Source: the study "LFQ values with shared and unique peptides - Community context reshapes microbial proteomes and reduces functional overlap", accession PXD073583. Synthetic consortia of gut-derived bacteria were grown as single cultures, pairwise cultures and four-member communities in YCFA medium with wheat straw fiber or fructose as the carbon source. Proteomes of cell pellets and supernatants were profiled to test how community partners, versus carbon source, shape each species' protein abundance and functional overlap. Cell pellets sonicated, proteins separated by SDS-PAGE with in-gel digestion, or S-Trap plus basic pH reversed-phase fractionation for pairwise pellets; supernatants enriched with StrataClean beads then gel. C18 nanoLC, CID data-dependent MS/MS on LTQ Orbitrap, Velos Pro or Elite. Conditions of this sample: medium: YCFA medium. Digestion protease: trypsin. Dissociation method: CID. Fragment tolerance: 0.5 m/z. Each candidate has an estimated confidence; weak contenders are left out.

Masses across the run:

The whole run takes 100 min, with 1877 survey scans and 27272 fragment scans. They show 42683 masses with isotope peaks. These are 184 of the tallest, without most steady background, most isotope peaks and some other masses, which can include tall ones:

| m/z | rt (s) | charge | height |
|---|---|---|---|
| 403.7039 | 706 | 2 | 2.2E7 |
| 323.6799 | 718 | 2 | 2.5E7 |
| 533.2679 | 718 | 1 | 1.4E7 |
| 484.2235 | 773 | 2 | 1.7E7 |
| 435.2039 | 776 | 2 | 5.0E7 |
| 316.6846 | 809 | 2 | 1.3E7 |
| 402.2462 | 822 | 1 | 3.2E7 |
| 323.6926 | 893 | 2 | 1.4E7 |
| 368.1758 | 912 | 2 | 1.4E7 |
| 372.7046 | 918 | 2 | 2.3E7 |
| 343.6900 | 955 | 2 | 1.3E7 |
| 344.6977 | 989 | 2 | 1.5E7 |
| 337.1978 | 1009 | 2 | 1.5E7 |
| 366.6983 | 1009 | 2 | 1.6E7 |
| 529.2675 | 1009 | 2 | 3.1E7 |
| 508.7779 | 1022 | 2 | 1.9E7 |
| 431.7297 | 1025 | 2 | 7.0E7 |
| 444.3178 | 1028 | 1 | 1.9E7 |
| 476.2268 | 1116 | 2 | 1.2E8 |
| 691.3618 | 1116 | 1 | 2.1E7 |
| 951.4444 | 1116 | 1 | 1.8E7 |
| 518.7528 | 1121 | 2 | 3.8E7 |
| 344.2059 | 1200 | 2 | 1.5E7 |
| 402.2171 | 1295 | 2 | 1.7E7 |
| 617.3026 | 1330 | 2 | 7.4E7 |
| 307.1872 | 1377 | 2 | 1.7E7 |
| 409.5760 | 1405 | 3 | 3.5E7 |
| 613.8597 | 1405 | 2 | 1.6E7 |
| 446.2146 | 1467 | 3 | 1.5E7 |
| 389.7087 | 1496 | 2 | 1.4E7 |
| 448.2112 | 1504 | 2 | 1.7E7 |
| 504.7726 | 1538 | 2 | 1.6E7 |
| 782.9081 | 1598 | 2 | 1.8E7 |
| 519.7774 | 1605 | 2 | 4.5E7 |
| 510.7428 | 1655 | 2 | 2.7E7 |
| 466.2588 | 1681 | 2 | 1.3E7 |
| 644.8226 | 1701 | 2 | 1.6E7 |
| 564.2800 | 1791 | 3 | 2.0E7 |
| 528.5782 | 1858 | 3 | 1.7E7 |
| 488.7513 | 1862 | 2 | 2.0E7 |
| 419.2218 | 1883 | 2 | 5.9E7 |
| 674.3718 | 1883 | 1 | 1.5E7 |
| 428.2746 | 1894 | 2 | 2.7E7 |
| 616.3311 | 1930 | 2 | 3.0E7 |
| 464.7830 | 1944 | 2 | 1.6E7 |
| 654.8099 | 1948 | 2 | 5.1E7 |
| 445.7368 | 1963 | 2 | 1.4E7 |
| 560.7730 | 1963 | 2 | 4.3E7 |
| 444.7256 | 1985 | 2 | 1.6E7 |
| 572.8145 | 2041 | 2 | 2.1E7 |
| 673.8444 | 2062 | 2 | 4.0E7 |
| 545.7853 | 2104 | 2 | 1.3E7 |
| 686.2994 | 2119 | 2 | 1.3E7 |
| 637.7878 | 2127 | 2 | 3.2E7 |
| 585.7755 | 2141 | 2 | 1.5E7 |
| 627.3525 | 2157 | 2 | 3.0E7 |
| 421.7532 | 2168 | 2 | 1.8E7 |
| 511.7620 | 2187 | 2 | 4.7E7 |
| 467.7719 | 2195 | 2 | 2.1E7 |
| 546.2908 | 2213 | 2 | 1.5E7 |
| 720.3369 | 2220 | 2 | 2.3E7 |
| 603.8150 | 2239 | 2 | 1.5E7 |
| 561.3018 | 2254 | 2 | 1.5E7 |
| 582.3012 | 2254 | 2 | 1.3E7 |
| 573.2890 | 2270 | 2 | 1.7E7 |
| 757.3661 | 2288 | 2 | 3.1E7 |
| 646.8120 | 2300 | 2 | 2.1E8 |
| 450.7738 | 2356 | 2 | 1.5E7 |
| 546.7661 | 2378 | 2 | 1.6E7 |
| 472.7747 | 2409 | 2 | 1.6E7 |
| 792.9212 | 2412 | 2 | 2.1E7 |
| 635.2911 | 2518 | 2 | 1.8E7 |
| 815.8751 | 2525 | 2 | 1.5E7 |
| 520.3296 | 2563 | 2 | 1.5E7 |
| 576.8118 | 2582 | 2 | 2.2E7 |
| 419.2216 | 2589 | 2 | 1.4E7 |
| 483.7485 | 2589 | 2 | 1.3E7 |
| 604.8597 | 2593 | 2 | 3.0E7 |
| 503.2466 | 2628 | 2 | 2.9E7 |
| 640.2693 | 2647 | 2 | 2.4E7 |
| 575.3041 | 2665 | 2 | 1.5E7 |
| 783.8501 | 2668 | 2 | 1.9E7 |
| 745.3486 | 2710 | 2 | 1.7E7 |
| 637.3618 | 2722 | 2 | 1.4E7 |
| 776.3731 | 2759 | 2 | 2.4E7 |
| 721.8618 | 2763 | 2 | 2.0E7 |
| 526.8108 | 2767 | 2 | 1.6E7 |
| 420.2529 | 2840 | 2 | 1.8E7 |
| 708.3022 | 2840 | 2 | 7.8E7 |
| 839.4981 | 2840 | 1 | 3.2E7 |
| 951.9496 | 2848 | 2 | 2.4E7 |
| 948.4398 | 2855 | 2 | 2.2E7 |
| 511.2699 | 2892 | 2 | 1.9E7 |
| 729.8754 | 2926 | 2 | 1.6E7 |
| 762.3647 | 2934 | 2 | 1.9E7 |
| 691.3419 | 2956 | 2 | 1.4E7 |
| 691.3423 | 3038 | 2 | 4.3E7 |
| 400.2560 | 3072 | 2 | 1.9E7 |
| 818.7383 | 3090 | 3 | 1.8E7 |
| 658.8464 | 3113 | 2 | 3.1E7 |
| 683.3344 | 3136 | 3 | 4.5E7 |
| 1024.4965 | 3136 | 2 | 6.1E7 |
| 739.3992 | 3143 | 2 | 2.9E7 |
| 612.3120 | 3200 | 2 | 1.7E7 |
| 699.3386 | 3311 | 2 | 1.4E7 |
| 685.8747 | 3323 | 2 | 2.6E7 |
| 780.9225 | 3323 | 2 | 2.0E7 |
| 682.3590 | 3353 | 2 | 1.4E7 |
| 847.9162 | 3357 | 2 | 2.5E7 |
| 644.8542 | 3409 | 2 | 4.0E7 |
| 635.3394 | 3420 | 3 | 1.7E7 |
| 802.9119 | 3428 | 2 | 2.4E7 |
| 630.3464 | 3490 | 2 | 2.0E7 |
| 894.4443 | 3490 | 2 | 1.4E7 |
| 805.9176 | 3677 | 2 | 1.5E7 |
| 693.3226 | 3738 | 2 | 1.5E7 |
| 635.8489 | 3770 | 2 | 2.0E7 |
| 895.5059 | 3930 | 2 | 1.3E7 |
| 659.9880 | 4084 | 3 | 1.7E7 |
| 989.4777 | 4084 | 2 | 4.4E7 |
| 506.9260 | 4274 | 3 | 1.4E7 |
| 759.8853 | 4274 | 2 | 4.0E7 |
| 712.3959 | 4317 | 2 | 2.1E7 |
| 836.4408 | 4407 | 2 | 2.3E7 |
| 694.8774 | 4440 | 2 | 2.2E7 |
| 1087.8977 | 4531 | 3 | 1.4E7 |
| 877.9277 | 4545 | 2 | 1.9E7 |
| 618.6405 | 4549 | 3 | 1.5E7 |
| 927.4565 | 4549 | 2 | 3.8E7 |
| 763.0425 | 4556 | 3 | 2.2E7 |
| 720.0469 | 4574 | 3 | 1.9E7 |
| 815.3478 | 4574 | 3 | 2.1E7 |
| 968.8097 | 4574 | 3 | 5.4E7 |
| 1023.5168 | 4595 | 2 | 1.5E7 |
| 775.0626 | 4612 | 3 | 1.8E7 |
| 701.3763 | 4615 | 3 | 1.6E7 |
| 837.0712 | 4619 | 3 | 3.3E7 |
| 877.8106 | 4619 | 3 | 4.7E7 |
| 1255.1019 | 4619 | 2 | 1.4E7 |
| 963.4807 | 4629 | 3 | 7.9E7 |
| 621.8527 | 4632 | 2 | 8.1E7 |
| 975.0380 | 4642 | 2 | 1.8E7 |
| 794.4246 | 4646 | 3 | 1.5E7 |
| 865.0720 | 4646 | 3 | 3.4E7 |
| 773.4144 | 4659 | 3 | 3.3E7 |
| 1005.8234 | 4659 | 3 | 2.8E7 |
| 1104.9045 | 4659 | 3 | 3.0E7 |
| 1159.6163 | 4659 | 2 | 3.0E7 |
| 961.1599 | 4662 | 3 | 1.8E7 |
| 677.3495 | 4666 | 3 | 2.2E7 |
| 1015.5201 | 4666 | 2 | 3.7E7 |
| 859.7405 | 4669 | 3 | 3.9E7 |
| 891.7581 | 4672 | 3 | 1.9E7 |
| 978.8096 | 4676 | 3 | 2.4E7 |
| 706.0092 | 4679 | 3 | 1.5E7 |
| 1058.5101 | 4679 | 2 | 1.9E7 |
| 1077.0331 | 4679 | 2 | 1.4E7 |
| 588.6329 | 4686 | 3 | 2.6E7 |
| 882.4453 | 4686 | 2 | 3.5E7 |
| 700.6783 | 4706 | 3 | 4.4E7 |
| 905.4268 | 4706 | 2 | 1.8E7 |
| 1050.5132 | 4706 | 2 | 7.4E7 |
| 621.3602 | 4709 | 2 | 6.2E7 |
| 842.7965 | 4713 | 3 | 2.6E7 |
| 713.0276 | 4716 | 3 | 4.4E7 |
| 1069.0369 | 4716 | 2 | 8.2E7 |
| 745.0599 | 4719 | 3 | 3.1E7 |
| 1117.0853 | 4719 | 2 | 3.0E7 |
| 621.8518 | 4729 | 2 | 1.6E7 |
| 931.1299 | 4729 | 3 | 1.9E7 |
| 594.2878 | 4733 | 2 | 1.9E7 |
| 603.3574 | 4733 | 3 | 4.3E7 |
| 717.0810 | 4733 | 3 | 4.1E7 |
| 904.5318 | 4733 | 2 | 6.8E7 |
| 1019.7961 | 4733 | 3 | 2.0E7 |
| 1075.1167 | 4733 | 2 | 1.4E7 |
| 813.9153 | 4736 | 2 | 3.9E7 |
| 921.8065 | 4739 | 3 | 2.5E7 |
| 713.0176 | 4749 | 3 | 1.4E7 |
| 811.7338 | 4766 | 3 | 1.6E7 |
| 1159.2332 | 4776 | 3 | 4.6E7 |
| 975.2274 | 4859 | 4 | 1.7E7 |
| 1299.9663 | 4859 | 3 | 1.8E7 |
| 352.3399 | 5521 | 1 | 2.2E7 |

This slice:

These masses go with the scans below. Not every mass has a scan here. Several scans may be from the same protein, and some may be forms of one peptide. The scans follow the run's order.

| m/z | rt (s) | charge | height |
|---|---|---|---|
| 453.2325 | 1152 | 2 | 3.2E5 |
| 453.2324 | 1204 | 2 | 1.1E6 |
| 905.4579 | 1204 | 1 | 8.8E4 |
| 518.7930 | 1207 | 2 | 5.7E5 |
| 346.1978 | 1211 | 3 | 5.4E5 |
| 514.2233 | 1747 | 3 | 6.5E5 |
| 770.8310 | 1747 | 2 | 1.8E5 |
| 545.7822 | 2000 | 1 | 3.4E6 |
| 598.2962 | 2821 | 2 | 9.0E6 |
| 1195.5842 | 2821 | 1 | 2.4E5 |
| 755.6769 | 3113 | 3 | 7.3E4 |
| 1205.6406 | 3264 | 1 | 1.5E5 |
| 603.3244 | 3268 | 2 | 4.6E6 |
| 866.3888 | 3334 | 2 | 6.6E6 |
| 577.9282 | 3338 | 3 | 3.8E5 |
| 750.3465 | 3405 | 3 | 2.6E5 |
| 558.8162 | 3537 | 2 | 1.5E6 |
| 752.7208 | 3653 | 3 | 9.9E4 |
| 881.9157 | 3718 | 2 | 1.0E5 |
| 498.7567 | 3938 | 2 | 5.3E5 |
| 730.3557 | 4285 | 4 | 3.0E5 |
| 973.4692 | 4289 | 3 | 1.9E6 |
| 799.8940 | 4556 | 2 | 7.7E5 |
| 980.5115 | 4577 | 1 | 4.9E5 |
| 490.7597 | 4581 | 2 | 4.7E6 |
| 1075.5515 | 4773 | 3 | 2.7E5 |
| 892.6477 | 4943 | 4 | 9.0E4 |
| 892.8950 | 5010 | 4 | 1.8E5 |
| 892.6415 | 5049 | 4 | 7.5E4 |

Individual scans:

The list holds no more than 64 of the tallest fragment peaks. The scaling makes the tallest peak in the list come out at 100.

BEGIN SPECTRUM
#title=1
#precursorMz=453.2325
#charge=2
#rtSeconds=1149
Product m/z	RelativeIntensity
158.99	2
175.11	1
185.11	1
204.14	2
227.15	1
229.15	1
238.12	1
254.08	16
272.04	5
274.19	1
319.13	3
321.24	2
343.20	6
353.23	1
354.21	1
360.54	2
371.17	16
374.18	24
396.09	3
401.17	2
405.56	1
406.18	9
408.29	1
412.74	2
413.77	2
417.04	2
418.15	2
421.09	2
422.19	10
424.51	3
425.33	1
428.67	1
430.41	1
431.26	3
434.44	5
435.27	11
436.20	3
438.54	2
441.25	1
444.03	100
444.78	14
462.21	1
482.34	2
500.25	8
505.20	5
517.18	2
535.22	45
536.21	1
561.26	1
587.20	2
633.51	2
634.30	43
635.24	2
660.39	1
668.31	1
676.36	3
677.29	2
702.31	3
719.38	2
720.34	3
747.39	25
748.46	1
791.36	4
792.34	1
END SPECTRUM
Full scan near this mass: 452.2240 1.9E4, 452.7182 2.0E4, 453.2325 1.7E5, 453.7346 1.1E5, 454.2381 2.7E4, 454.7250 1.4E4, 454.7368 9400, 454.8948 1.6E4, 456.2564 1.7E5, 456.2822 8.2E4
Ranked matches:
- GTLVESN(deam)GK, 99%
From: Asparagine--tRNA ligase (asnS, A0A1M6A1A2, Butyrivibrio fibrisolvens)
Marked peaks:
- 204.14: y2
- 319.13: y3
- 406.18: y4
- 535.22: y5
- 634.30: y6
- 747.39: y7
- 374.18: y7++
- 158.99: b2
- 272.04: b3
- 371.17: b4
- 500.25: b5
- 702.31: b7
- 254.08: b3-H2O
- 343.20: a4
- 444.03: prec-H2O++
- 536.21: y5 isotope
- 635.24: y6 isotope
- 748.46: y7 isotope

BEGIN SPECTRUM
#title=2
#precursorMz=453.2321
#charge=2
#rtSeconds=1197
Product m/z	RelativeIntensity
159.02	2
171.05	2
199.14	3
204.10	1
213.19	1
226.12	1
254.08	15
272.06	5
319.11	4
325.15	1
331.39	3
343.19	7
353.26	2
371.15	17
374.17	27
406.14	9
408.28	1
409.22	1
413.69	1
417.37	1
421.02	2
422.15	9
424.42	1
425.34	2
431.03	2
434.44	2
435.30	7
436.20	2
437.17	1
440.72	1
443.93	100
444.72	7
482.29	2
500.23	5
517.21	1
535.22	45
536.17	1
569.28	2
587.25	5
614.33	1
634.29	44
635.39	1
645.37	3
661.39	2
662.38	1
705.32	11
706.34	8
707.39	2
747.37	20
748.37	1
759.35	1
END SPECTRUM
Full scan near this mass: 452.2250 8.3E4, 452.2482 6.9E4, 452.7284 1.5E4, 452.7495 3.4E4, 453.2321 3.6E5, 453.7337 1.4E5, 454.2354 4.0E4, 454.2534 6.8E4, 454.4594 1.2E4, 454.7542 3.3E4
The same precursor as scan 1. Shared peaks include that scan's b4, b5, y3, y4, y5, y6, y7 and y7++.
Ranked matches:
- GTLVESN(deam)GK, 98%
From: Asparagine--tRNA ligase (asnS, A0A1M6A1A2, Butyrivibrio fibrisolvens)
Marked peaks:
- 319.11: y3
- 406.14: y4
- 535.22: y5
- 634.29: y6
- 747.37: y7
- 374.17: y7++
- 159.02: b2
- 272.06: b3
- 371.15: b4
- 500.23: b5
- 587.25: b6
- 254.08: b3-H2O
- 482.29: b5-H2O
- 343.19: a4
- 443.93: prec-H2O++
- 536.17: y5 isotope
- 635.39: y6 isotope
- 748.37: y7 isotope

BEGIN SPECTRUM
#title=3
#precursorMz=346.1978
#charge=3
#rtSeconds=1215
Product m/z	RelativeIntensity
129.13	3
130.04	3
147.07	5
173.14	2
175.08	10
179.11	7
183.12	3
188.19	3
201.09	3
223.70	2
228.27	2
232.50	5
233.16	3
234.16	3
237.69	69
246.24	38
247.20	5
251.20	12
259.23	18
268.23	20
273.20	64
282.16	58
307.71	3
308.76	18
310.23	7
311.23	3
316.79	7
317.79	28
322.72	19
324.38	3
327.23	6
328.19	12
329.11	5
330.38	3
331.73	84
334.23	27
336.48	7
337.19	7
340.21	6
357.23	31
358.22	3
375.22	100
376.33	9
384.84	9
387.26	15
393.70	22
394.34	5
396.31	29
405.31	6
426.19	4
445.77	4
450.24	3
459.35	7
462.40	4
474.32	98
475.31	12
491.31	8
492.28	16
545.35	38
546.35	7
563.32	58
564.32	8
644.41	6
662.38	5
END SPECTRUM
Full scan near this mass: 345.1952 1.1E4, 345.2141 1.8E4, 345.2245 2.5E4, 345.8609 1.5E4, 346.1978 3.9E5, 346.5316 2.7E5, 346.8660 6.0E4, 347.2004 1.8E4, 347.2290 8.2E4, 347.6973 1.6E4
Ranked matches:
- IHPGSAVEVK, 99%
From: Asparagine--tRNA ligase (asnS, A0A1M6A1A2, Butyrivibrio fibrisolvens)
Marked peaks:
- 147.07: y1
- 246.24: y2
- 375.22: y3
- 474.32: y4
- 545.35: y5
- 273.20: y5++
- 316.79: y6++
- 393.70: y8++
- 462.40: y9++
- 251.20: b2
- 405.31: b4
- 492.28: b5
- 563.32: b6
- 282.16: b6++
- 662.38: b7
- 331.73: b7++
- 396.31: b8++
- 445.77: b9++
- 129.13: y1-H2O
- 357.23: y3-H2O
- 384.84: y8-H2O++
- 233.16: b2-H2O
- 644.41: b7-H2O
- 322.72: b7-H2O++
- 237.69: y4++ or b5-H2O++
- 387.26: b4-H2O or b8-H2O++
- 376.33: y3 isotope
- 475.31: y4 isotope
- 546.35: y5 isotope
- 564.32: b6 isotope

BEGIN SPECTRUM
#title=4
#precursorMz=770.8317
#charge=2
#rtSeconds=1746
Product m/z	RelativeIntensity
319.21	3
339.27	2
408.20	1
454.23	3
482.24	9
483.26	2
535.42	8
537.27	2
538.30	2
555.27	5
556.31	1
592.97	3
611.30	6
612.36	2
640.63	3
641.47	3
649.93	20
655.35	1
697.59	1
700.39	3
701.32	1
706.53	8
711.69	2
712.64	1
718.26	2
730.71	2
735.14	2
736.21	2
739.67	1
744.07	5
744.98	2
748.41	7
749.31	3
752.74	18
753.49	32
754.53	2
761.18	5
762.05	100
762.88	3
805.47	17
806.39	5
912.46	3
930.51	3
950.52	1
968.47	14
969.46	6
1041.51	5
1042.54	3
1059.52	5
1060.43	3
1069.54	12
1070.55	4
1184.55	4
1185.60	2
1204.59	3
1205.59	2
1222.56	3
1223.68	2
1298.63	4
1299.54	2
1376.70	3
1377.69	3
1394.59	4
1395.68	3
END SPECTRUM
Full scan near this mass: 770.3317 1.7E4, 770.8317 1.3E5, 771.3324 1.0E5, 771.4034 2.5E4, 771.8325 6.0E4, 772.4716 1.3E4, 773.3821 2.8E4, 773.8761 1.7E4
Ranked matches:
- ELNDTYGHEYGDK, 99%
From: Diguanylate cyclase (GGDEF) domain-containing protein (SAMN02745229_01050, A0A1M5WKE3, Butyrivibrio fibrisolvens)
Marked peaks:
- 319.21: y3
- 482.24: y4
- 611.30: y5
- 748.41: y6
- 805.47: y7
- 968.47: y8
- 1069.54: y9
- 535.42: y9++
- 1184.55: y10
- 592.97: y10++
- 1298.63: y11
- 649.93: y11++
- 706.53: y12++
- 930.51: b8
- 1059.52: b9
- 1222.56: b10
- 1394.59: b12
- 339.27: b3-H2O
- 454.23: b4-H2O
- 555.27: b5-H2O
- 912.46: b8-H2O
- 1041.51: b9-H2O
- 1204.59: b10-H2O
- 1376.70: b12-H2O
- 1377.69: b12-NH3
- 762.05: prec-H2O++
- 483.26: y4 isotope
- 612.36: y5 isotope
- 749.31: y6 isotope
- 806.39: y7 isotope
- 969.46: y8 isotope
- 1060.43: b9 isotope
- 1070.55: y9 isotope
- 1185.60: y10 isotope
- 1223.68: b10 isotope
- 1299.54: y11 isotope
- 1395.68: b12 isotope

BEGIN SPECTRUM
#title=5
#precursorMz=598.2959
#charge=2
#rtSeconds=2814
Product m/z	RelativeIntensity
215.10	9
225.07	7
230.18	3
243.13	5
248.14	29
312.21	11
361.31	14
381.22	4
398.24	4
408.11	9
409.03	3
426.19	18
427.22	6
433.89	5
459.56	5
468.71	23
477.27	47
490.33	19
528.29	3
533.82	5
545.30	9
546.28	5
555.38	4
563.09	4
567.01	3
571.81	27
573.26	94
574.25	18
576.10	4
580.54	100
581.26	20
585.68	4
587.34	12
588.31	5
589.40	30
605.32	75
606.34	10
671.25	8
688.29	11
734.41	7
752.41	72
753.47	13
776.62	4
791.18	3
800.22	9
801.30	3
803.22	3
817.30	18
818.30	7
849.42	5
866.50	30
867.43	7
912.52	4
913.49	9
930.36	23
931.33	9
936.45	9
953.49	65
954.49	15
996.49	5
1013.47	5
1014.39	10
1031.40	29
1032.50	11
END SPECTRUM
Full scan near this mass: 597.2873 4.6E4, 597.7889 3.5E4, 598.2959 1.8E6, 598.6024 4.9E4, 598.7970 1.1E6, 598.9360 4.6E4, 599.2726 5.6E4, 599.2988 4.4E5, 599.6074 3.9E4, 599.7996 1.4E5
Ranked matches:
- ELSNFDEITK, 99%
From: Asparagine--tRNA ligase (asnS, A0A1M6A1A2, Butyrivibrio fibrisolvens)
Marked peaks:
- 248.14: y2
- 361.31: y3
- 490.33: y4
- 605.32: y5
- 752.41: y6
- 866.50: y7
- 433.89: y7++
- 953.49: y8
- 477.27: y8++
- 533.82: y9++
- 243.13: b2
- 230.18: y2-H2O
- 587.34: y5-H2O
- 734.41: y6-H2O
- 849.42: y7-NH3
- 936.45: y8-NH3
- 225.07: b2-H2O
- 312.21: b3-H2O
- 426.19: b4-H2O
- 573.26: b5-H2O
- 688.29: b6-H2O
- 817.30: b7-H2O
- 930.36: b8-H2O
- 1031.40: b9-H2O
- 215.10: a2
- 589.40: prec-H2O++
- 606.34: y5 isotope
- 753.47: y6 isotope
- 867.43: y7 isotope
- 931.33: b8-H2O isotope
- 954.49: y8 isotope

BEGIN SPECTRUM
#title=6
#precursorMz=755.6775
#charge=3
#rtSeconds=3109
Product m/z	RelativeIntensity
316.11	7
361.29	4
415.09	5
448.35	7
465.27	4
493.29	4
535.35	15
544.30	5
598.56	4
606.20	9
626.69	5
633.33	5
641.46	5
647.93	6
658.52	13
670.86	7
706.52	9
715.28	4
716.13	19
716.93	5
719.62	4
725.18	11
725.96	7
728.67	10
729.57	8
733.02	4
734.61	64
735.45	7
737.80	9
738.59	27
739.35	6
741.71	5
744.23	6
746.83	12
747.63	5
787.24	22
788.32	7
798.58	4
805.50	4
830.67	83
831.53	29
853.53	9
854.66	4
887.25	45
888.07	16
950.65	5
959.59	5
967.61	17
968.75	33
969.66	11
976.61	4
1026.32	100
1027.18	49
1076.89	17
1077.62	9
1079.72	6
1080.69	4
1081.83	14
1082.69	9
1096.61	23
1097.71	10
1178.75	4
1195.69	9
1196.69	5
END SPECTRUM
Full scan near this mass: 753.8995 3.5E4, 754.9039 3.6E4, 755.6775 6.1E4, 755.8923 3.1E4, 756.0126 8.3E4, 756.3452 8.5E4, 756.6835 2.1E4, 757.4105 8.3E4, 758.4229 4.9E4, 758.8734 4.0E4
Ranked matches:
- LTDYISAADGSM(ox)YLDKNDKE, 90%
From: Diguanylate cyclase (GGDEF) domain-containing protein (SAMN02745229_01050, A0A1M5WKE3, Butyrivibrio fibrisolvens)
Marked peaks:
- 633.33: y5
- 658.52: y11++
- 716.13: y12++
- 787.24: y14++
- 830.67: y15++
- 887.25: y16++
- 968.75: y17++
- 1026.32: y18++
- 1076.89: y19++
- 493.29: b4
- 606.20: b5

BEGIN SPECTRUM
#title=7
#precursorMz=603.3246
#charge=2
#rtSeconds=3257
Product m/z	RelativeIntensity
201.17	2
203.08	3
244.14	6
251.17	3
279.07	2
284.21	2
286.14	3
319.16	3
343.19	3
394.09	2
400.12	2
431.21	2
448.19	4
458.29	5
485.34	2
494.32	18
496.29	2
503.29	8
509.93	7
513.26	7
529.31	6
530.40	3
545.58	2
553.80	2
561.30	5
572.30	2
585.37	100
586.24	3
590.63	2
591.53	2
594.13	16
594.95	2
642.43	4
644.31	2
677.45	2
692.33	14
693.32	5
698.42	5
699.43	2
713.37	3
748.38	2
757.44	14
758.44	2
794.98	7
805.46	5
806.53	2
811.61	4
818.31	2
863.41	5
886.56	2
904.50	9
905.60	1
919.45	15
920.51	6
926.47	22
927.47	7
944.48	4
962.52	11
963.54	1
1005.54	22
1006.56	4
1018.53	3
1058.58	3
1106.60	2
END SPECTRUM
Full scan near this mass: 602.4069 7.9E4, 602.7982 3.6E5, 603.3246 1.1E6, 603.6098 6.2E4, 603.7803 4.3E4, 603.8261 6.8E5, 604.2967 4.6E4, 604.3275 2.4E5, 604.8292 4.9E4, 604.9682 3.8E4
Ranked matches:
- VTTFDLADVPK, 99%
From: Asparagine--tRNA ligase (asnS, A0A1M6A1A2, Butyrivibrio fibrisolvens)
Marked peaks:
- 244.14: y2
- 343.19: y3
- 458.29: y4
- 529.31: y5
- 642.43: y6
- 757.44: y7
- 904.50: y8
- 1005.54: y9
- 503.29: y9++
- 1106.60: y10
- 201.17: b2
- 677.45: b6
- 748.38: b7
- 863.41: b8
- 962.52: b9
- 886.56: y8-H2O
- 494.32: y9-H2O++
- 284.21: b3-H2O
- 431.21: b4-H2O
- 944.48: b9-H2O
- 594.13: prec-H2O++
- 530.40: y5 isotope
- 758.44: y7 isotope
- 905.60: y8 isotope
- 963.54: b9 isotope
- 1006.56: y9 isotope

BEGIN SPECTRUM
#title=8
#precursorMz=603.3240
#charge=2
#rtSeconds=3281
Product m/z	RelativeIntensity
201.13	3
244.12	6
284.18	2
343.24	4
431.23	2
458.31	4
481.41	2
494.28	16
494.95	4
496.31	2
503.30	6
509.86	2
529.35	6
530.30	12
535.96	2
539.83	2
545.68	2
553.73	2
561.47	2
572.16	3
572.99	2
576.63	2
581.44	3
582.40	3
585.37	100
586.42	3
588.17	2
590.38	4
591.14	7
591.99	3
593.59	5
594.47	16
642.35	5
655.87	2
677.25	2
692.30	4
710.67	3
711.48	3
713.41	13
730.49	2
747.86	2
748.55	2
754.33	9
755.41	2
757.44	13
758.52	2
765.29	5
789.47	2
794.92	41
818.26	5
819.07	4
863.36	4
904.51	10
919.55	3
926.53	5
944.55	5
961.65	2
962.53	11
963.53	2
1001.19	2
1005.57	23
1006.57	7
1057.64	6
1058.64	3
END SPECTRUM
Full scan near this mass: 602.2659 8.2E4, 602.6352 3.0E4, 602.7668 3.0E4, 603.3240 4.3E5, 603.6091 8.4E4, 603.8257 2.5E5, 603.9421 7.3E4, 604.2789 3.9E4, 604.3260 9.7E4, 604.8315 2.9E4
The same precursor as scan 7 and at about the same time. Shared peaks include scan 7's y3, y4, y5, y6, y7, y8, y9 and y9++.
Ranked matches:
- VTTFDLADVPK, 99%
From: Asparagine--tRNA ligase (asnS, A0A1M6A1A2, Butyrivibrio fibrisolvens)
Marked peaks:
- 244.12: y2
- 343.24: y3
- 458.31: y4
- 529.35: y5
- 642.35: y6
- 757.44: y7
- 904.51: y8
- 1005.57: y9
- 503.30: y9++
- 201.13: b2
- 748.55: b7
- 863.36: b8
- 962.53: b9
- 494.28: y9-H2O++
- 284.18: b3-H2O
- 431.23: b4-H2O
- 730.49: b7-H2O
- 944.55: b9-H2O
- 594.47: prec-H2O++
- 758.52: y7 isotope
- 963.53: b9 isotope
- 1006.57: y9 isotope

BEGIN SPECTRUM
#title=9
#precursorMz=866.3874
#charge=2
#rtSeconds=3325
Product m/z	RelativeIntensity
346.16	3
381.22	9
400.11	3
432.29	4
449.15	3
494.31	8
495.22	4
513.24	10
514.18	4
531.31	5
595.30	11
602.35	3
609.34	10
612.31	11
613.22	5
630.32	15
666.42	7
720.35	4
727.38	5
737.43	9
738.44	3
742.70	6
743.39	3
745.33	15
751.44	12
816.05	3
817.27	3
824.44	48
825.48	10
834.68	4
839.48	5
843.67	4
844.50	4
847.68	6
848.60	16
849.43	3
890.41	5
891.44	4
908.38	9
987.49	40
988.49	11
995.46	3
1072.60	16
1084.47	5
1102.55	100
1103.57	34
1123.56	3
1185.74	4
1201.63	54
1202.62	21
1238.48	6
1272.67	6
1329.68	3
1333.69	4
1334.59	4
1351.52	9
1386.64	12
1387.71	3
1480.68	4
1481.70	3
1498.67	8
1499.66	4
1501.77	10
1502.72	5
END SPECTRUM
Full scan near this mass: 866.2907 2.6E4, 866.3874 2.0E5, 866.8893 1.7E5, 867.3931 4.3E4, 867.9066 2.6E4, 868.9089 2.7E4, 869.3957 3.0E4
Ranked matches:
- TEDGQVDYSQDLFSK, 99%
From: Asparagine--tRNA ligase (asnS, A0A1M6A1A2, Butyrivibrio fibrisolvens)
Marked peaks:
- 381.22: y3
- 494.31: y4
- 609.34: y5
- 737.43: y6
- 824.44: y7
- 987.49: y8
- 1102.55: y9
- 1201.63: y10
- 1329.68: y11
- 1386.64: y12
- 1501.77: y13
- 751.44: y13++
- 816.05: y14++
- 346.16: b3
- 531.31: b5
- 630.32: b6
- 745.33: b7
- 908.38: b8
- 995.46: b9
- 1123.56: b10
- 1238.48: b11
- 1351.52: b12
- 1498.67: b13
- 720.35: y6-NH3
- 1084.47: y9-H2O
- 513.24: b5-H2O
- 612.31: b6-H2O
- 727.38: b7-H2O
- 890.41: b8-H2O
- 1333.69: b12-H2O
- 1480.68: b13-H2O
- 602.35: a6
- 738.44: y6 isotope
- 825.48: y7 isotope
- 988.49: y8 isotope
- 1103.57: y9 isotope
- 1202.62: y10 isotope
- 1387.71: y12 isotope
- 1499.66: b13 isotope
- 1502.72: y13 isotope

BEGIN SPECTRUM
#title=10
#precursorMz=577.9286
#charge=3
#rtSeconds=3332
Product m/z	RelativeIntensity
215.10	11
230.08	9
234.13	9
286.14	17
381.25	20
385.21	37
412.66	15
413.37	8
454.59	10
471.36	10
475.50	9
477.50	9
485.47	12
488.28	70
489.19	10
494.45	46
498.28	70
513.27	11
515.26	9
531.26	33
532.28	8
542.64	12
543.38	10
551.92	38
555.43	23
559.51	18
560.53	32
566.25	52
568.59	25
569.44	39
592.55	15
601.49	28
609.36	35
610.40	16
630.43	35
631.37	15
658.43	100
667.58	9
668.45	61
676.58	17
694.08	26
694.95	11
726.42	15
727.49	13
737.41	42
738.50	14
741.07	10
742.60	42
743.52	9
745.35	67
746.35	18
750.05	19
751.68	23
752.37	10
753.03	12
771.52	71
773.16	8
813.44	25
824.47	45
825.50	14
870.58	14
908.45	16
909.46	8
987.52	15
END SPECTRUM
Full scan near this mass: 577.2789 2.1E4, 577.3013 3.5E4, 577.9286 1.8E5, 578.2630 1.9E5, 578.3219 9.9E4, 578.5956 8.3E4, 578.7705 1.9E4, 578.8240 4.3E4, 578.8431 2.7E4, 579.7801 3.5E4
The same neutral mass as scan 9, in a different charge state and at about the same time. Shared peaks include scan 9's b7, b8, y3, y5, y6, y7, y8 and y13++.
Ranked matches:
- TEDGQVDYSQDLFSK, 99%
From: Asparagine--tRNA ligase (asnS, A0A1M6A1A2, Butyrivibrio fibrisolvens)
Marked peaks:
- 234.13: y2
- 381.25: y3
- 609.36: y5
- 737.41: y6
- 824.47: y7
- 412.66: y7++
- 987.52: y8
- 551.92: y9++
- 601.49: y10++
- 694.08: y12++
- 751.68: y13++
- 531.26: b5
- 630.43: b6
- 745.35: b7
- 908.45: b8
- 498.28: b9++
- 676.58: b12++
- 750.05: b13++
- 385.21: b4-H2O
- 513.27: b5-H2O
- 494.45: y8++ or y4
- 532.28: b5 isotope
- 610.40: y5 isotope
- 631.37: b6 isotope
- 738.50: y6 isotope
- 746.35: b7 isotope
- 825.50: y7 isotope
- 909.46: b8 isotope

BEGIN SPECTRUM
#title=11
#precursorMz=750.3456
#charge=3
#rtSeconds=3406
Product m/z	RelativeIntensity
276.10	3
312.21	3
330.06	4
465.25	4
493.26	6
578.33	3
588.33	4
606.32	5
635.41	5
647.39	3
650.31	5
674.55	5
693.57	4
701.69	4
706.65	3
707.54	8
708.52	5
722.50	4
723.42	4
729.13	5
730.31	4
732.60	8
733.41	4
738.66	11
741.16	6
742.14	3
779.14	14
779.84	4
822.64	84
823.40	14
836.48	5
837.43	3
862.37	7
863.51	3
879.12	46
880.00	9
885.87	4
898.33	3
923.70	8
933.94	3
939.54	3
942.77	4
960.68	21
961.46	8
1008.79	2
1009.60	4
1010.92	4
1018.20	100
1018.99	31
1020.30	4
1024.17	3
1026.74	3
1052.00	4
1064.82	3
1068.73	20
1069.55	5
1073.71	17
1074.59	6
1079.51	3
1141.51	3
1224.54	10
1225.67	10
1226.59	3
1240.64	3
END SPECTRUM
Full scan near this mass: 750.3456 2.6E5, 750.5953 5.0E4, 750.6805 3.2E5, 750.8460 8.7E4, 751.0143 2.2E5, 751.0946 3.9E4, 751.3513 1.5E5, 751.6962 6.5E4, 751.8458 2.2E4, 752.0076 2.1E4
Against scan 6, the neutral mass is about 16.00 Da lighter. The peaks in common include scan 6's b4 and b5. Shifted by that mass, divided by the ion's charge: scan 6's y11++ to 650.31, y14++ to 779.14, y15++ to 822.64, y16++ to 879.12, y17++ to 960.68.
Ranked matches:
- LTDYISAADGSMYLDKNDKE, 99%
From: Diguanylate cyclase (GGDEF) domain-containing protein (SAMN02745229_01050, A0A1M5WKE3, Butyrivibrio fibrisolvens)
Marked peaks:
- 276.10: y2
- 650.31: y11++
- 779.14: y14++
- 822.64: y15++
- 879.12: y16++
- 960.68: y17++
- 1018.20: y18++
- 1068.73: y19++
- 330.06: b3
- 493.26: b4
- 606.32: b5
- 1224.54: y10-H2O
- 312.21: b3-H2O
- 588.33: b5-H2O

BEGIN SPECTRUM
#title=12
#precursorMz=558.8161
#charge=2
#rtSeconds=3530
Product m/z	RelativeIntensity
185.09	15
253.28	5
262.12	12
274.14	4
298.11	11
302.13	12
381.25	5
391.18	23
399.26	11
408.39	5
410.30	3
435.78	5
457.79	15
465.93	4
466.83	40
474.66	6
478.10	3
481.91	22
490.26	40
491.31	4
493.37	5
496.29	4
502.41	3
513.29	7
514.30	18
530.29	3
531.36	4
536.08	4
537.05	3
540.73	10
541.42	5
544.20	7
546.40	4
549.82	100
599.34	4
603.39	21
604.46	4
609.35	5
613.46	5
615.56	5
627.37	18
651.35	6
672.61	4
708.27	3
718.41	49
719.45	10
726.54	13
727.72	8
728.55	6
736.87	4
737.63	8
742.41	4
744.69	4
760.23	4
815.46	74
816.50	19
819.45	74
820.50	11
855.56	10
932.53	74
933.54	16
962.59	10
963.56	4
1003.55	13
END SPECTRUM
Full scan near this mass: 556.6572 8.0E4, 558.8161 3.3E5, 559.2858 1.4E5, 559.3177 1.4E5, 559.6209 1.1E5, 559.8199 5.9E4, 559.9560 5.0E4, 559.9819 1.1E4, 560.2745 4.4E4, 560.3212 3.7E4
Ranked matches:
- IALTDIVESR, 99%
From: Diguanylate cyclase (GGDEF) domain-containing protein (SAMN02745229_01050, A0A1M5WKE3, Butyrivibrio fibrisolvens)
Marked peaks:
- 262.12: y2
- 391.18: y3
- 490.26: y4
- 603.39: y5
- 302.13: y5++
- 718.41: y6
- 819.45: y7
- 410.30: y7++
- 932.53: y8
- 466.83: y8++
- 1003.55: y9
- 502.41: y9++
- 185.09: b2
- 298.11: b3
- 399.26: b4
- 514.30: b5
- 627.37: b6
- 726.54: b7
- 855.56: b8
- 457.79: y8-H2O++
- 381.25: b4-H2O
- 496.29: b5-H2O
- 609.35: b6-H2O
- 599.34: a6
- 549.82: prec-H2O++
- 491.31: y4 isotope
- 604.46: y5 isotope
- 719.45: y6 isotope
- 727.72: b7 isotope
- 820.50: y7 isotope
- 933.54: y8 isotope

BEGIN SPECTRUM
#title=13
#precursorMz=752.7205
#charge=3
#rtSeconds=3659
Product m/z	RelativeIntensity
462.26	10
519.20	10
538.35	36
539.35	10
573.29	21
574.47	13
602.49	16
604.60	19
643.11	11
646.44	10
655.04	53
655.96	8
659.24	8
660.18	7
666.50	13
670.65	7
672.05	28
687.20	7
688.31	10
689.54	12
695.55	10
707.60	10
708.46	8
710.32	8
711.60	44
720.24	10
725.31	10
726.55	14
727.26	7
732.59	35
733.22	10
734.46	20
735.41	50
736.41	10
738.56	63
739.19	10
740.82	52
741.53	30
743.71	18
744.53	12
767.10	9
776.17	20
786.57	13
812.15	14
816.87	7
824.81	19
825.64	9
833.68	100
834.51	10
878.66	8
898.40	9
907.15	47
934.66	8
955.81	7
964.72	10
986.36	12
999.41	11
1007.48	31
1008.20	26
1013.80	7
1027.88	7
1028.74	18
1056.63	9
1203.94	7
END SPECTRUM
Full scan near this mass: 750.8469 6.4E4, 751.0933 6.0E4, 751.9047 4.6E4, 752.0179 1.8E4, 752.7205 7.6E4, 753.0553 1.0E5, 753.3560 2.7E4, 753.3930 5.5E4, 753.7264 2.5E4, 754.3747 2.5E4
Ranked matches:
- ELSNFDEITK(carb)IHPGSAVEVK, 85%
- something else, 15%
From: Asparagine--tRNA ligase (asnS, A0A1M6A1A2, Butyrivibrio fibrisolvens)
Marked peaks:
- 689.54: y7
- 786.57: y8
- 462.26: y9++
- 519.20: y10++
- 604.60: y11++
- 655.04: y12++
- 711.60: y13++
- 776.17: y14++
- 833.68: y15++
- 907.15: y16++
- 1007.48: y18++
- 573.29: b5-H2O
- 688.31: b6-H2O

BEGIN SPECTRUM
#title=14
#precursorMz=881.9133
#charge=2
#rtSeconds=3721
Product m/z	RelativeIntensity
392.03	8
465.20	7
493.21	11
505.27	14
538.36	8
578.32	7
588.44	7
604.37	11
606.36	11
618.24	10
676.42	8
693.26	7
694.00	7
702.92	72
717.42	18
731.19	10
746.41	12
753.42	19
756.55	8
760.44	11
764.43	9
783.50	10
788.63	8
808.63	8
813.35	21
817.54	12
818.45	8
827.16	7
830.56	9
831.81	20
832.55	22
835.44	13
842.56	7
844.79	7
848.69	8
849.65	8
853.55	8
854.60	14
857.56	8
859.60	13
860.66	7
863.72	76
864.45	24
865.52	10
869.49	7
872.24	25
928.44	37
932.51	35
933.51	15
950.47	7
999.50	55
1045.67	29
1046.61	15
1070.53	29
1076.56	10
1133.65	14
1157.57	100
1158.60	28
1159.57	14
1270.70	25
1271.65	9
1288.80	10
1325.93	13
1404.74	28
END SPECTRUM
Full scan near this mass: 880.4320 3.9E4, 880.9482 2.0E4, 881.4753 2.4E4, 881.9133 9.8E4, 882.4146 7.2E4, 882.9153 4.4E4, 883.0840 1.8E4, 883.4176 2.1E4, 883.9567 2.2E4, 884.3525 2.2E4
Against scan 11, the neutral mass is about 486.20 Da lighter. Shared peaks include scan 11's b4 and b5. Shifted by that mass, divided by the ion's charge: scan 11's y17++ to 717.42 (y13++ here).
Ranked matches:
- LTDYISAADGSMYLDK, 99%
From: Diguanylate cyclase (GGDEF) domain-containing protein (SAMN02745229_01050, A0A1M5WKE3, Butyrivibrio fibrisolvens)
Marked peaks:
- 538.36: y4
- 756.55: y6
- 813.35: y7
- 928.44: y8
- 999.50: y9
- 1070.53: y10
- 1157.57: y11
- 1270.70: y12
- 717.42: y13++
- 493.21: b4
- 606.36: b5
- 693.26: b6
- 764.43: b7
- 835.44: b8
- 950.47: b9
- 588.44: b5-H2O
- 746.41: b7-H2O
- 817.54: b8-H2O
- 932.51: b9-H2O
- 1076.56: b11-H2O
- 578.32: a5
- 933.51: b9-H2O isotope
- 1158.60: y11 isotope
- 1271.65: y12 isotope

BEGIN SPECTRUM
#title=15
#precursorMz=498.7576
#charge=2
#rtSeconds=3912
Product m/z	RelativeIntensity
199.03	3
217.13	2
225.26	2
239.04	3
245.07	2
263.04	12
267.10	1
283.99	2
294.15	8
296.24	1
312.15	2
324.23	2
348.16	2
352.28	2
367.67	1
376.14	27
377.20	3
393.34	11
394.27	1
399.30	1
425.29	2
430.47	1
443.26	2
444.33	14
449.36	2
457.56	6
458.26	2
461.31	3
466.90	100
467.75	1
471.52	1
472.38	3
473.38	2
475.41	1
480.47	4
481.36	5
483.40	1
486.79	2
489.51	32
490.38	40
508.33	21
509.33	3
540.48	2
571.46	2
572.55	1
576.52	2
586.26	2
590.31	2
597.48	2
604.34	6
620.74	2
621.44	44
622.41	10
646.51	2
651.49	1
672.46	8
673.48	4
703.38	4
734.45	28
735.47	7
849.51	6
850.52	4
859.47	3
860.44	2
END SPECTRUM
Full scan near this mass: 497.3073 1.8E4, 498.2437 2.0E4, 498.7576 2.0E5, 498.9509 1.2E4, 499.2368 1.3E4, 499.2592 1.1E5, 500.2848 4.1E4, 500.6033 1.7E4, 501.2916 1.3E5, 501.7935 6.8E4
Ranked matches:
- M(ox)DLIDVFK, 99%
From: Asparagine--tRNA ligase (asnS, A0A1M6A1A2, Butyrivibrio fibrisolvens)
Marked peaks:
- 294.15: y2
- 393.34: y3
- 508.33: y4
- 621.44: y5
- 734.45: y6
- 849.51: y7
- 263.04: b2
- 376.14: b3
- 703.38: b6
- 461.31: a4
- 489.51: prec-H2O++
- 377.20: b3 isotope
- 394.27: y3 isotope
- 509.33: y4 isotope
- 622.41: y5 isotope
- 735.47: y6 isotope

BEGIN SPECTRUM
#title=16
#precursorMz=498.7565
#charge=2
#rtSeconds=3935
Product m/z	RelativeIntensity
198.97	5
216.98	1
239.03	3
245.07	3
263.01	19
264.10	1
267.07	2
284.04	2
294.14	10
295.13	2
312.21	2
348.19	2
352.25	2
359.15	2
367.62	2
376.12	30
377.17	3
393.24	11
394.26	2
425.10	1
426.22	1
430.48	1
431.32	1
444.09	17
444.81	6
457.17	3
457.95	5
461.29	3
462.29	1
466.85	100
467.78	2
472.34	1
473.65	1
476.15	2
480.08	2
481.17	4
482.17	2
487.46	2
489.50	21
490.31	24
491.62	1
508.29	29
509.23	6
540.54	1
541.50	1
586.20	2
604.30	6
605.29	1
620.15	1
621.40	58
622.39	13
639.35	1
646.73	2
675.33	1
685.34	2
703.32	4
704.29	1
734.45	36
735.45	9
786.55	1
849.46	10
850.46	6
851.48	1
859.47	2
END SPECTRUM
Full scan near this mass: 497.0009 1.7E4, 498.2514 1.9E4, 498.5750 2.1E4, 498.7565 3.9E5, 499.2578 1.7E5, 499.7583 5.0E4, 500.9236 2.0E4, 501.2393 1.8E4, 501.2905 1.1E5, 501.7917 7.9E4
The same precursor as scan 15 and at about the same time. The peaks in common include that scan's b3, b6, y2, y3, y4, y5, y6 and y7.
Ranked matches:
- M(ox)DLIDVFK, 99%
From: Asparagine--tRNA ligase (asnS, A0A1M6A1A2, Butyrivibrio fibrisolvens)
Marked peaks:
- 294.14: y2
- 393.24: y3
- 508.29: y4
- 621.40: y5
- 734.45: y6
- 849.46: y7
- 263.01: b2
- 376.12: b3
- 703.32: b6
- 245.07: b2-H2O
- 685.34: b6-H2O
- 348.19: a3
- 461.29: a4
- 377.17: b3 isotope
- 394.26: y3 isotope
- 509.23: y4 isotope
- 622.39: y5 isotope
- 704.29: b6 isotope
- 735.45: y6 isotope

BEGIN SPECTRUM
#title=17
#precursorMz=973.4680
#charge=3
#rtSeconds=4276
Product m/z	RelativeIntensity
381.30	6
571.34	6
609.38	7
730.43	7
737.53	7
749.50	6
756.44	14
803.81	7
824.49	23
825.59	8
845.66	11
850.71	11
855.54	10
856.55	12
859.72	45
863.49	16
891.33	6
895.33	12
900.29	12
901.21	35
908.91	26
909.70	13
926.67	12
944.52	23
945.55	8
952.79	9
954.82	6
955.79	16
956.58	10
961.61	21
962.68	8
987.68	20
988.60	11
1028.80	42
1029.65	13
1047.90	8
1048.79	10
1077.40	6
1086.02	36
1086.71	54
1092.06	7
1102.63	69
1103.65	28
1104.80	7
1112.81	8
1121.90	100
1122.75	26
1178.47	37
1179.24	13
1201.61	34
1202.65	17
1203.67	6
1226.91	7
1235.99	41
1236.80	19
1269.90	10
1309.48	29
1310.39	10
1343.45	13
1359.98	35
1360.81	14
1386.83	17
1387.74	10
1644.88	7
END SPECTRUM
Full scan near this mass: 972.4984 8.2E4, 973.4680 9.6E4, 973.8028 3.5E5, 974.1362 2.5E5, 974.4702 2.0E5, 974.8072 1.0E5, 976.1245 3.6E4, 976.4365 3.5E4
Relative to scan 10, the neutral mass is about 1186.62 Da heavier. Recurring here: that scan's y3, y5, y6, y7 and y8. Shifted by that mass, divided by the ion's charge: that scan's b12++ to 1269.90 (b23++ here), b13++ to 1343.45 (b24++ here).
Ranked matches:
- VTTFDLADVPKTEDGQVDYSQDLFSK, 99%
From: Asparagine--tRNA ligase (asnS, A0A1M6A1A2, Butyrivibrio fibrisolvens)
Marked peaks:
- 381.30: y3
- 609.38: y5
- 737.53: y6
- 824.49: y7
- 987.68: y8
- 1102.63: y9
- 1201.61: y10
- 1028.80: y18++
- 1086.02: y19++
- 1121.90: y20++
- 1178.47: y21++
- 1235.99: y22++
- 1309.48: y23++
- 1359.98: y24++
- 863.49: b8
- 859.72: b16++
- 908.91: b17++
- 1047.90: b19++
- 1269.90: b23++
- 1343.45: b24++
- 1112.81: y20-H2O++
- 1226.91: y22-H2O++
- 730.43: b7-H2O
- 944.52: b9-H2O
- 850.71: b16-H2O++
- 1386.83: y12 or b25++
- 825.59: y7 isotope
- 945.55: b9-H2O isotope
- 988.60: y8 isotope
- 1103.65: y9 isotope
- 1202.65: y10 isotope

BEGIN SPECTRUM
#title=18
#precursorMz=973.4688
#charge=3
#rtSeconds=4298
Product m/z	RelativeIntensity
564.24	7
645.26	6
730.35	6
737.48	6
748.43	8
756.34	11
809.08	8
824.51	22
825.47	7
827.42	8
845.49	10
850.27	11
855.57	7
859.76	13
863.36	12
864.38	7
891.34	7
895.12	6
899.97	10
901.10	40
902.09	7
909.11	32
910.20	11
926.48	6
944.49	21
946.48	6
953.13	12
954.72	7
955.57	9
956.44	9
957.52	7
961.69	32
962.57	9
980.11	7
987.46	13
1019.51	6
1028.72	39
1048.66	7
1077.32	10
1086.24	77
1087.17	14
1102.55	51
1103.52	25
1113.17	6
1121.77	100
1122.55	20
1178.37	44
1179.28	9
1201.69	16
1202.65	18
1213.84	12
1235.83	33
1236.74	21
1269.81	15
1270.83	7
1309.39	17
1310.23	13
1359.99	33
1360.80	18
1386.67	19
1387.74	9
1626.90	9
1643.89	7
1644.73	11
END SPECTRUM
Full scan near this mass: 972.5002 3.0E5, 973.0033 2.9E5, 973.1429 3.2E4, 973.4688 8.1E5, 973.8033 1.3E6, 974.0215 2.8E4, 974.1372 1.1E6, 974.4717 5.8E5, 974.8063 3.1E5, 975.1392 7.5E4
The same precursor as scan 17 and at about the same time. Recurring here: that scan's y10, y18++, y19++, y20++, y21++, y22++, y23++ and y24++.
Ranked matches:
- VTTFDLADVPKTEDGQVDYSQDLFSK, 99%
From: Asparagine--tRNA ligase (asnS, A0A1M6A1A2, Butyrivibrio fibrisolvens)
Marked peaks:
- 737.48: y6
- 824.51: y7
- 987.46: y8
- 1102.55: y9
- 1201.69: y10
- 1386.67: y12
- 1028.72: y18++
- 1086.24: y19++
- 1121.77: y20++
- 1178.37: y21++
- 1235.83: y22++
- 1309.39: y23++
- 1359.99: y24++
- 564.24: b5
- 748.43: b7
- 863.36: b8
- 859.76: b16++
- 909.11: b17++
- 1269.81: b23++
- 1019.51: y18-H2O++
- 730.35: b7-H2O
- 845.49: b8-H2O
- 944.49: b9-H2O
- 899.97: b17-H2O++
- 825.47: y7 isotope
- 864.38: b8 isotope
- 1103.52: y9 isotope
- 1387.74: y12 isotope

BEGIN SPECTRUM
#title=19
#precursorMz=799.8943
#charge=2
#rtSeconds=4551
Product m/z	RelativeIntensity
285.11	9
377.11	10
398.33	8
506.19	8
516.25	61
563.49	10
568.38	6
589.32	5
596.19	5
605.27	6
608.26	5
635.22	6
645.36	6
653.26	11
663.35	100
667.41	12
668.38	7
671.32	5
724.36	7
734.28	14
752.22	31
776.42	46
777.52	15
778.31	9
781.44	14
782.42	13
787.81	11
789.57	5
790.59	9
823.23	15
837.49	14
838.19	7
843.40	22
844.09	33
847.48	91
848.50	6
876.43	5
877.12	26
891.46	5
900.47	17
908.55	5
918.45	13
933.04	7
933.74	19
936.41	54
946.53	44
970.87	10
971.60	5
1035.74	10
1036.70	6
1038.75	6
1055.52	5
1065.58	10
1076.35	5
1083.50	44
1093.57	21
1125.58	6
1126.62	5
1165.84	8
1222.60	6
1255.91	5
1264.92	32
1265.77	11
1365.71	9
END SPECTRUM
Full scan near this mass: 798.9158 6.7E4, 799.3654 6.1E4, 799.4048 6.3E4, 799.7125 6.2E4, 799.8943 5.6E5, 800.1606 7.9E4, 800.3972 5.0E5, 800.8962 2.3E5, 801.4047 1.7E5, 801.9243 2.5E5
Ranked matches:
- FGGDEFVALFPNASK, 99%
From: Diguanylate cyclase (GGDEF) domain-containing protein (SAMN02745229_01050, A0A1M5WKE3, Butyrivibrio fibrisolvens)
Marked peaks:
- 516.25: y5
- 663.35: y6
- 776.42: y7
- 847.48: y8
- 946.53: y9
- 1093.57: y10
- 1222.60: y11
- 377.11: b4
- 506.19: b5
- 653.26: b6
- 752.22: b7
- 823.23: b8
- 936.41: b9
- 1083.50: b10
- 1365.71: b13
- 645.36: y6-H2O
- 635.22: b6-H2O
- 734.28: b7-H2O
- 918.45: b9-H2O
- 1065.58: b10-H2O
- 724.36: a7
- 1055.52: a10
- 777.52: y7 isotope
- 848.50: y8 isotope

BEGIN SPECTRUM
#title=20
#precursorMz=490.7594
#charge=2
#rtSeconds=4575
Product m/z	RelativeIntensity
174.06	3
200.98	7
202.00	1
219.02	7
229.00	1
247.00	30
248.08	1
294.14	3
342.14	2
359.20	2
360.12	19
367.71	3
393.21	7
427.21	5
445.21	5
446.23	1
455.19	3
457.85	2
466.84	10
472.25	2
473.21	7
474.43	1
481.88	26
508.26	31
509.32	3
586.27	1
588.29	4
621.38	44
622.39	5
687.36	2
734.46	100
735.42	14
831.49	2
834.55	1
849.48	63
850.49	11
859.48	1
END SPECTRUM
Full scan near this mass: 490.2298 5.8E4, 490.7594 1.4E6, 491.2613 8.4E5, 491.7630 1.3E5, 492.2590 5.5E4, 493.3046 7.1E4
Relative to scan 16, this peptide measures about 15.99 Da lighter. The peaks in common include scan 16's y2, y3, y4, y5, y6 and y7. Shifted by that mass: scan 16's b2 to 247.00, b3 to 360.12, b6 to 687.36.
Ranked matches:
- MDLIDVFK, 99%
From: Asparagine--tRNA ligase (asnS, A0A1M6A1A2, Butyrivibrio fibrisolvens)
Marked peaks:
- 294.14: y2
- 393.21: y3
- 508.26: y4
- 621.38: y5
- 734.46: y6
- 367.71: y6++
- 849.48: y7
- 247.00: b2
- 360.12: b3
- 473.21: b4
- 588.29: b5
- 687.36: b6
- 831.49: y7-H2O
- 229.00: b2-H2O
- 342.14: b3-H2O
- 455.19: b4-H2O
- 219.02: a2
- 445.21: a4
- 481.88: prec-H2O++
- 509.32: y4 isotope
- 622.39: y5 isotope
- 735.42: y6 isotope
- 850.49: y7 isotope

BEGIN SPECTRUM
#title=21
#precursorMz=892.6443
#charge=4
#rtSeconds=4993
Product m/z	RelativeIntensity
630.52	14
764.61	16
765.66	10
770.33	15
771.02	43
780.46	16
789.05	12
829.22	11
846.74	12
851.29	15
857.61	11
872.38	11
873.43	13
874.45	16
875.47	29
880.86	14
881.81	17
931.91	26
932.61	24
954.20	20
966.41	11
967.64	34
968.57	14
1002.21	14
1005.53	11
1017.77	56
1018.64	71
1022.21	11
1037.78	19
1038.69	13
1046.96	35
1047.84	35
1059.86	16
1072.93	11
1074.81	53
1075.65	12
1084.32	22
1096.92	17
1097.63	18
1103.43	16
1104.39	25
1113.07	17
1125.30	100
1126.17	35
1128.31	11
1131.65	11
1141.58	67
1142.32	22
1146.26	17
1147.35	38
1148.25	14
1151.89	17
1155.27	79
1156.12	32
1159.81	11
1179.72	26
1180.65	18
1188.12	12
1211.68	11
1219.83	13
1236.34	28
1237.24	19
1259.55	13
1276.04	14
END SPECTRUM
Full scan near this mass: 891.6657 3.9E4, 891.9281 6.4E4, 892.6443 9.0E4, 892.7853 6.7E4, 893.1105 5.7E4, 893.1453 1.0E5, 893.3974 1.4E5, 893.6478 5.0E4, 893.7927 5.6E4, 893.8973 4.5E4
Ranked matches:
- THANEFWMIEPEMAFTHLDGLMDAEEDM(ox)LK, 85%
- something else, 15%
From: Asparagine--tRNA ligase (asnS, A0A1M6A1A2, Butyrivibrio fibrisolvens)
Marked peaks:
- 780.46: y6
- 851.29: y7
- 966.41: y8
- 1155.27: y20++
- 1219.83: y21++
- 1276.04: y22++
- 1259.55: b10
- 630.52: b10++
- 1179.72: b20++
- 1236.34: b21++

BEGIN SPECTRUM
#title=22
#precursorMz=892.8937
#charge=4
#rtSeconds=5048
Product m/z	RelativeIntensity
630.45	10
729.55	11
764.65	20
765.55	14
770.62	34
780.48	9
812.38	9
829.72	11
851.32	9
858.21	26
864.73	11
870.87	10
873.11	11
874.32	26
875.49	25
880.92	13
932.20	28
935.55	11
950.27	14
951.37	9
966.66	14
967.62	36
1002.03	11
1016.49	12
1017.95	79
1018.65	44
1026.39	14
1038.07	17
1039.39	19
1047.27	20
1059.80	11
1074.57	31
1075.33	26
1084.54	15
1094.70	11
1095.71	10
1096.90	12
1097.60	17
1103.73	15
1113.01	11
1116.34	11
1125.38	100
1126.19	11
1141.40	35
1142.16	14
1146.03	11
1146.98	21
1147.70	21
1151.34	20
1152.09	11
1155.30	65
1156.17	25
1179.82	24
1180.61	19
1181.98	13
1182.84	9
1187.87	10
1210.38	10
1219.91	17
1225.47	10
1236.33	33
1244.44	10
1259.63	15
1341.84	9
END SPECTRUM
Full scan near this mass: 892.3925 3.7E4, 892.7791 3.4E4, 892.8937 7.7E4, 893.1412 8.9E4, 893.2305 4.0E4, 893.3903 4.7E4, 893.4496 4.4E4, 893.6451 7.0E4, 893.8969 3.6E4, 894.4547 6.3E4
Ranked matches:
- THANEFWMIEPEMAFTHLDGLMDAEEDM(ox)LK picked at isotope +1, 60%
- THAN(deam)EFWMIEPEMAFTHLDGLMDAEEDM(ox)LK, 10%
- something else, 30%
Either deamidation, or the instrument picked a heavier isotope.
From: Asparagine--tRNA ligase (asnS, A0A1M6A1A2, Butyrivibrio fibrisolvens), if the peptide is right
Marked peaks (best match):
- 780.48: y6
- 851.32: y7
- 1210.38: y10
- 1155.30: y20++
- 770.62: y20+++
- 1341.84: y23++
- 1259.63: b10
- 630.45: b10++
- 1151.34: b19++
- 1179.82: b20++
- 1236.33: b21++
- 1141.40: b29+++

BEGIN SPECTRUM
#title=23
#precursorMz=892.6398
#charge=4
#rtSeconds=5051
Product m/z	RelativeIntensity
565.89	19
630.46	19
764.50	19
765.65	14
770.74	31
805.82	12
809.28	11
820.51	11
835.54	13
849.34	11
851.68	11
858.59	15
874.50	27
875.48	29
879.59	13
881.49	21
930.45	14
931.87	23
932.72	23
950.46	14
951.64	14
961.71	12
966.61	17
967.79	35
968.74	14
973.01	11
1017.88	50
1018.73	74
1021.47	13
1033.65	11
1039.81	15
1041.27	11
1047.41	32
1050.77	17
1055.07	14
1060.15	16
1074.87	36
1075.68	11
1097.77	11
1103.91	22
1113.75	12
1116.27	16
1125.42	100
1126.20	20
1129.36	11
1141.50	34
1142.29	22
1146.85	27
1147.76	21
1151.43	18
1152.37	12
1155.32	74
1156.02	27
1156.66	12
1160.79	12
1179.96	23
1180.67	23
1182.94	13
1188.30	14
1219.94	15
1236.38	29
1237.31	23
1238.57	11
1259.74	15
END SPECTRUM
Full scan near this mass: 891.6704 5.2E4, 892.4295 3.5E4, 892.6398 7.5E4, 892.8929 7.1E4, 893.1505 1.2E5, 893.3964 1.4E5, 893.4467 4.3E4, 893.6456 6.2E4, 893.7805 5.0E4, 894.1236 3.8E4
Ranked matches:
- THANEFWMIEPEMAFTHLDGLM(ox)DAEEDMLK, 50%
- THANEFWMIEPEM(ox)AFTHLDGLMDAEEDMLK, 25%
- THANEFWMIEPEMAFTHLDGLMDAEEDM(ox)LK, 5%
- something else, 20%
Positional isomers that this scan does not fully resolve.
From: Asparagine--tRNA ligase (asnS, A0A1M6A1A2, Butyrivibrio fibrisolvens), if the peptide is right
Marked peaks (best match):
- 950.46: y8
- 1155.32: y20++
- 770.74: y20+++
- 565.89: b9++
- 630.46: b10++
- 1236.38: b21++
- 1141.50: b29+++

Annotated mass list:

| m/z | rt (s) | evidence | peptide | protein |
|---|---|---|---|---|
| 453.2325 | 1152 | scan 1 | GTLVESN(deam)GK | asnS |
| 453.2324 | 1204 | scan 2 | GTLVESN(deam)GK | asnS |
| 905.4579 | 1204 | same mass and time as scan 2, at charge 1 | GTLVESN(deam)GK | asnS |
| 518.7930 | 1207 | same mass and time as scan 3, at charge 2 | IHPGSAVEVK | asnS |
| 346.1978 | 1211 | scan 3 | IHPGSAVEVK | asnS |
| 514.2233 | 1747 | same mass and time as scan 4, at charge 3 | ELNDTYGHEYGDK | Diguanylate cyclase (GGDEF) domain-containing protein (A0A1M5WKE3) |
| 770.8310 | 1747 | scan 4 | ELNDTYGHEYGDK | Diguanylate cyclase (GGDEF) domain-containing protein (A0A1M5WKE3) |
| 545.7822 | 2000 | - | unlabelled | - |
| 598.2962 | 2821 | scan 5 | ELSNFDEITK | asnS |
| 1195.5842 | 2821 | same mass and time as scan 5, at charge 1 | ELSNFDEITK | asnS |
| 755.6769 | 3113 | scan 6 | LTDYISAADGSM(ox)YLDKNDKE | Diguanylate cyclase (GGDEF) domain-containing protein (A0A1M5WKE3) |
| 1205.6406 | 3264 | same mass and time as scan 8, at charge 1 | VTTFDLADVPK | asnS |
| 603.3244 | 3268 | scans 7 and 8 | VTTFDLADVPK | asnS |
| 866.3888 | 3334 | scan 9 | TEDGQVDYSQDLFSK | asnS |
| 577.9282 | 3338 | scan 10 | TEDGQVDYSQDLFSK | asnS |
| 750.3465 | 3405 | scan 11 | LTDYISAADGSMYLDKNDKE | Diguanylate cyclase (GGDEF) domain-containing protein (A0A1M5WKE3) |
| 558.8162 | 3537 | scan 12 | IALTDIVESR | Diguanylate cyclase (GGDEF) domain-containing protein (A0A1M5WKE3) |
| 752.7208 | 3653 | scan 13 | ELSNFDEITK(carb)IHPGSAVEVK | asnS |
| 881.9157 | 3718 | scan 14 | LTDYISAADGSMYLDK | Diguanylate cyclase (GGDEF) domain-containing protein (A0A1M5WKE3) |
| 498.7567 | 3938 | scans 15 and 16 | M(ox)DLIDVFK | asnS |
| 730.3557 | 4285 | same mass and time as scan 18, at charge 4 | VTTFDLADVPKTEDGQVDYSQDLFSK | asnS |
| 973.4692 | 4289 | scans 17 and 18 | VTTFDLADVPKTEDGQVDYSQDLFSK | asnS |
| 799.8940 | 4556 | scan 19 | FGGDEFVALFPNASK | Diguanylate cyclase (GGDEF) domain-containing protein (A0A1M5WKE3) |
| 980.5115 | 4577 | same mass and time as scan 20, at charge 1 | MDLIDVFK | asnS |
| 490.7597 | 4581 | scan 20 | MDLIDVFK | asnS |
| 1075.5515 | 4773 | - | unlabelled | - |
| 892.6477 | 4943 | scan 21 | THANEFWMIEPEMAFTHLDGLMDAEEDM(ox)LK | asnS |
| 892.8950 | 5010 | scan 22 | THANEFWMIEPEMAFTHLDGLMDAEEDM(ox)LK picked at isotope +1 (uncertain) | asnS, if the peptide is right |
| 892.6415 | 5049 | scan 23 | THANEFWMIEPEMAFTHLDGLM(ox)DAEEDMLK (only a guess) | asnS, if the peptide is right |

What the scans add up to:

- Scans 1, 2, 3, 5, 7, 8, 9, 10, 13, 15, 16, 17, 18, 20 and 21: 9 peptides of Asparagine--tRNA ligase (asnS, A0A1M6A1A2, Butyrivibrio fibrisolvens). These scans cover residues 1-8, 52-80, 170-195 and 233-262 of its 456 residues. Scans 22 and 23 may belong here too.
- Scans 4, 6, 11, 12, 14 and 19: 5 peptides of Diguanylate cyclase (GGDEF) domain-containing protein (SAMN02745229_01050, A0A1M5WKE3, Butyrivibrio fibrisolvens). These scans cover residues 479-488, 511-523, 545-559 and 595-614 of its 614 residues.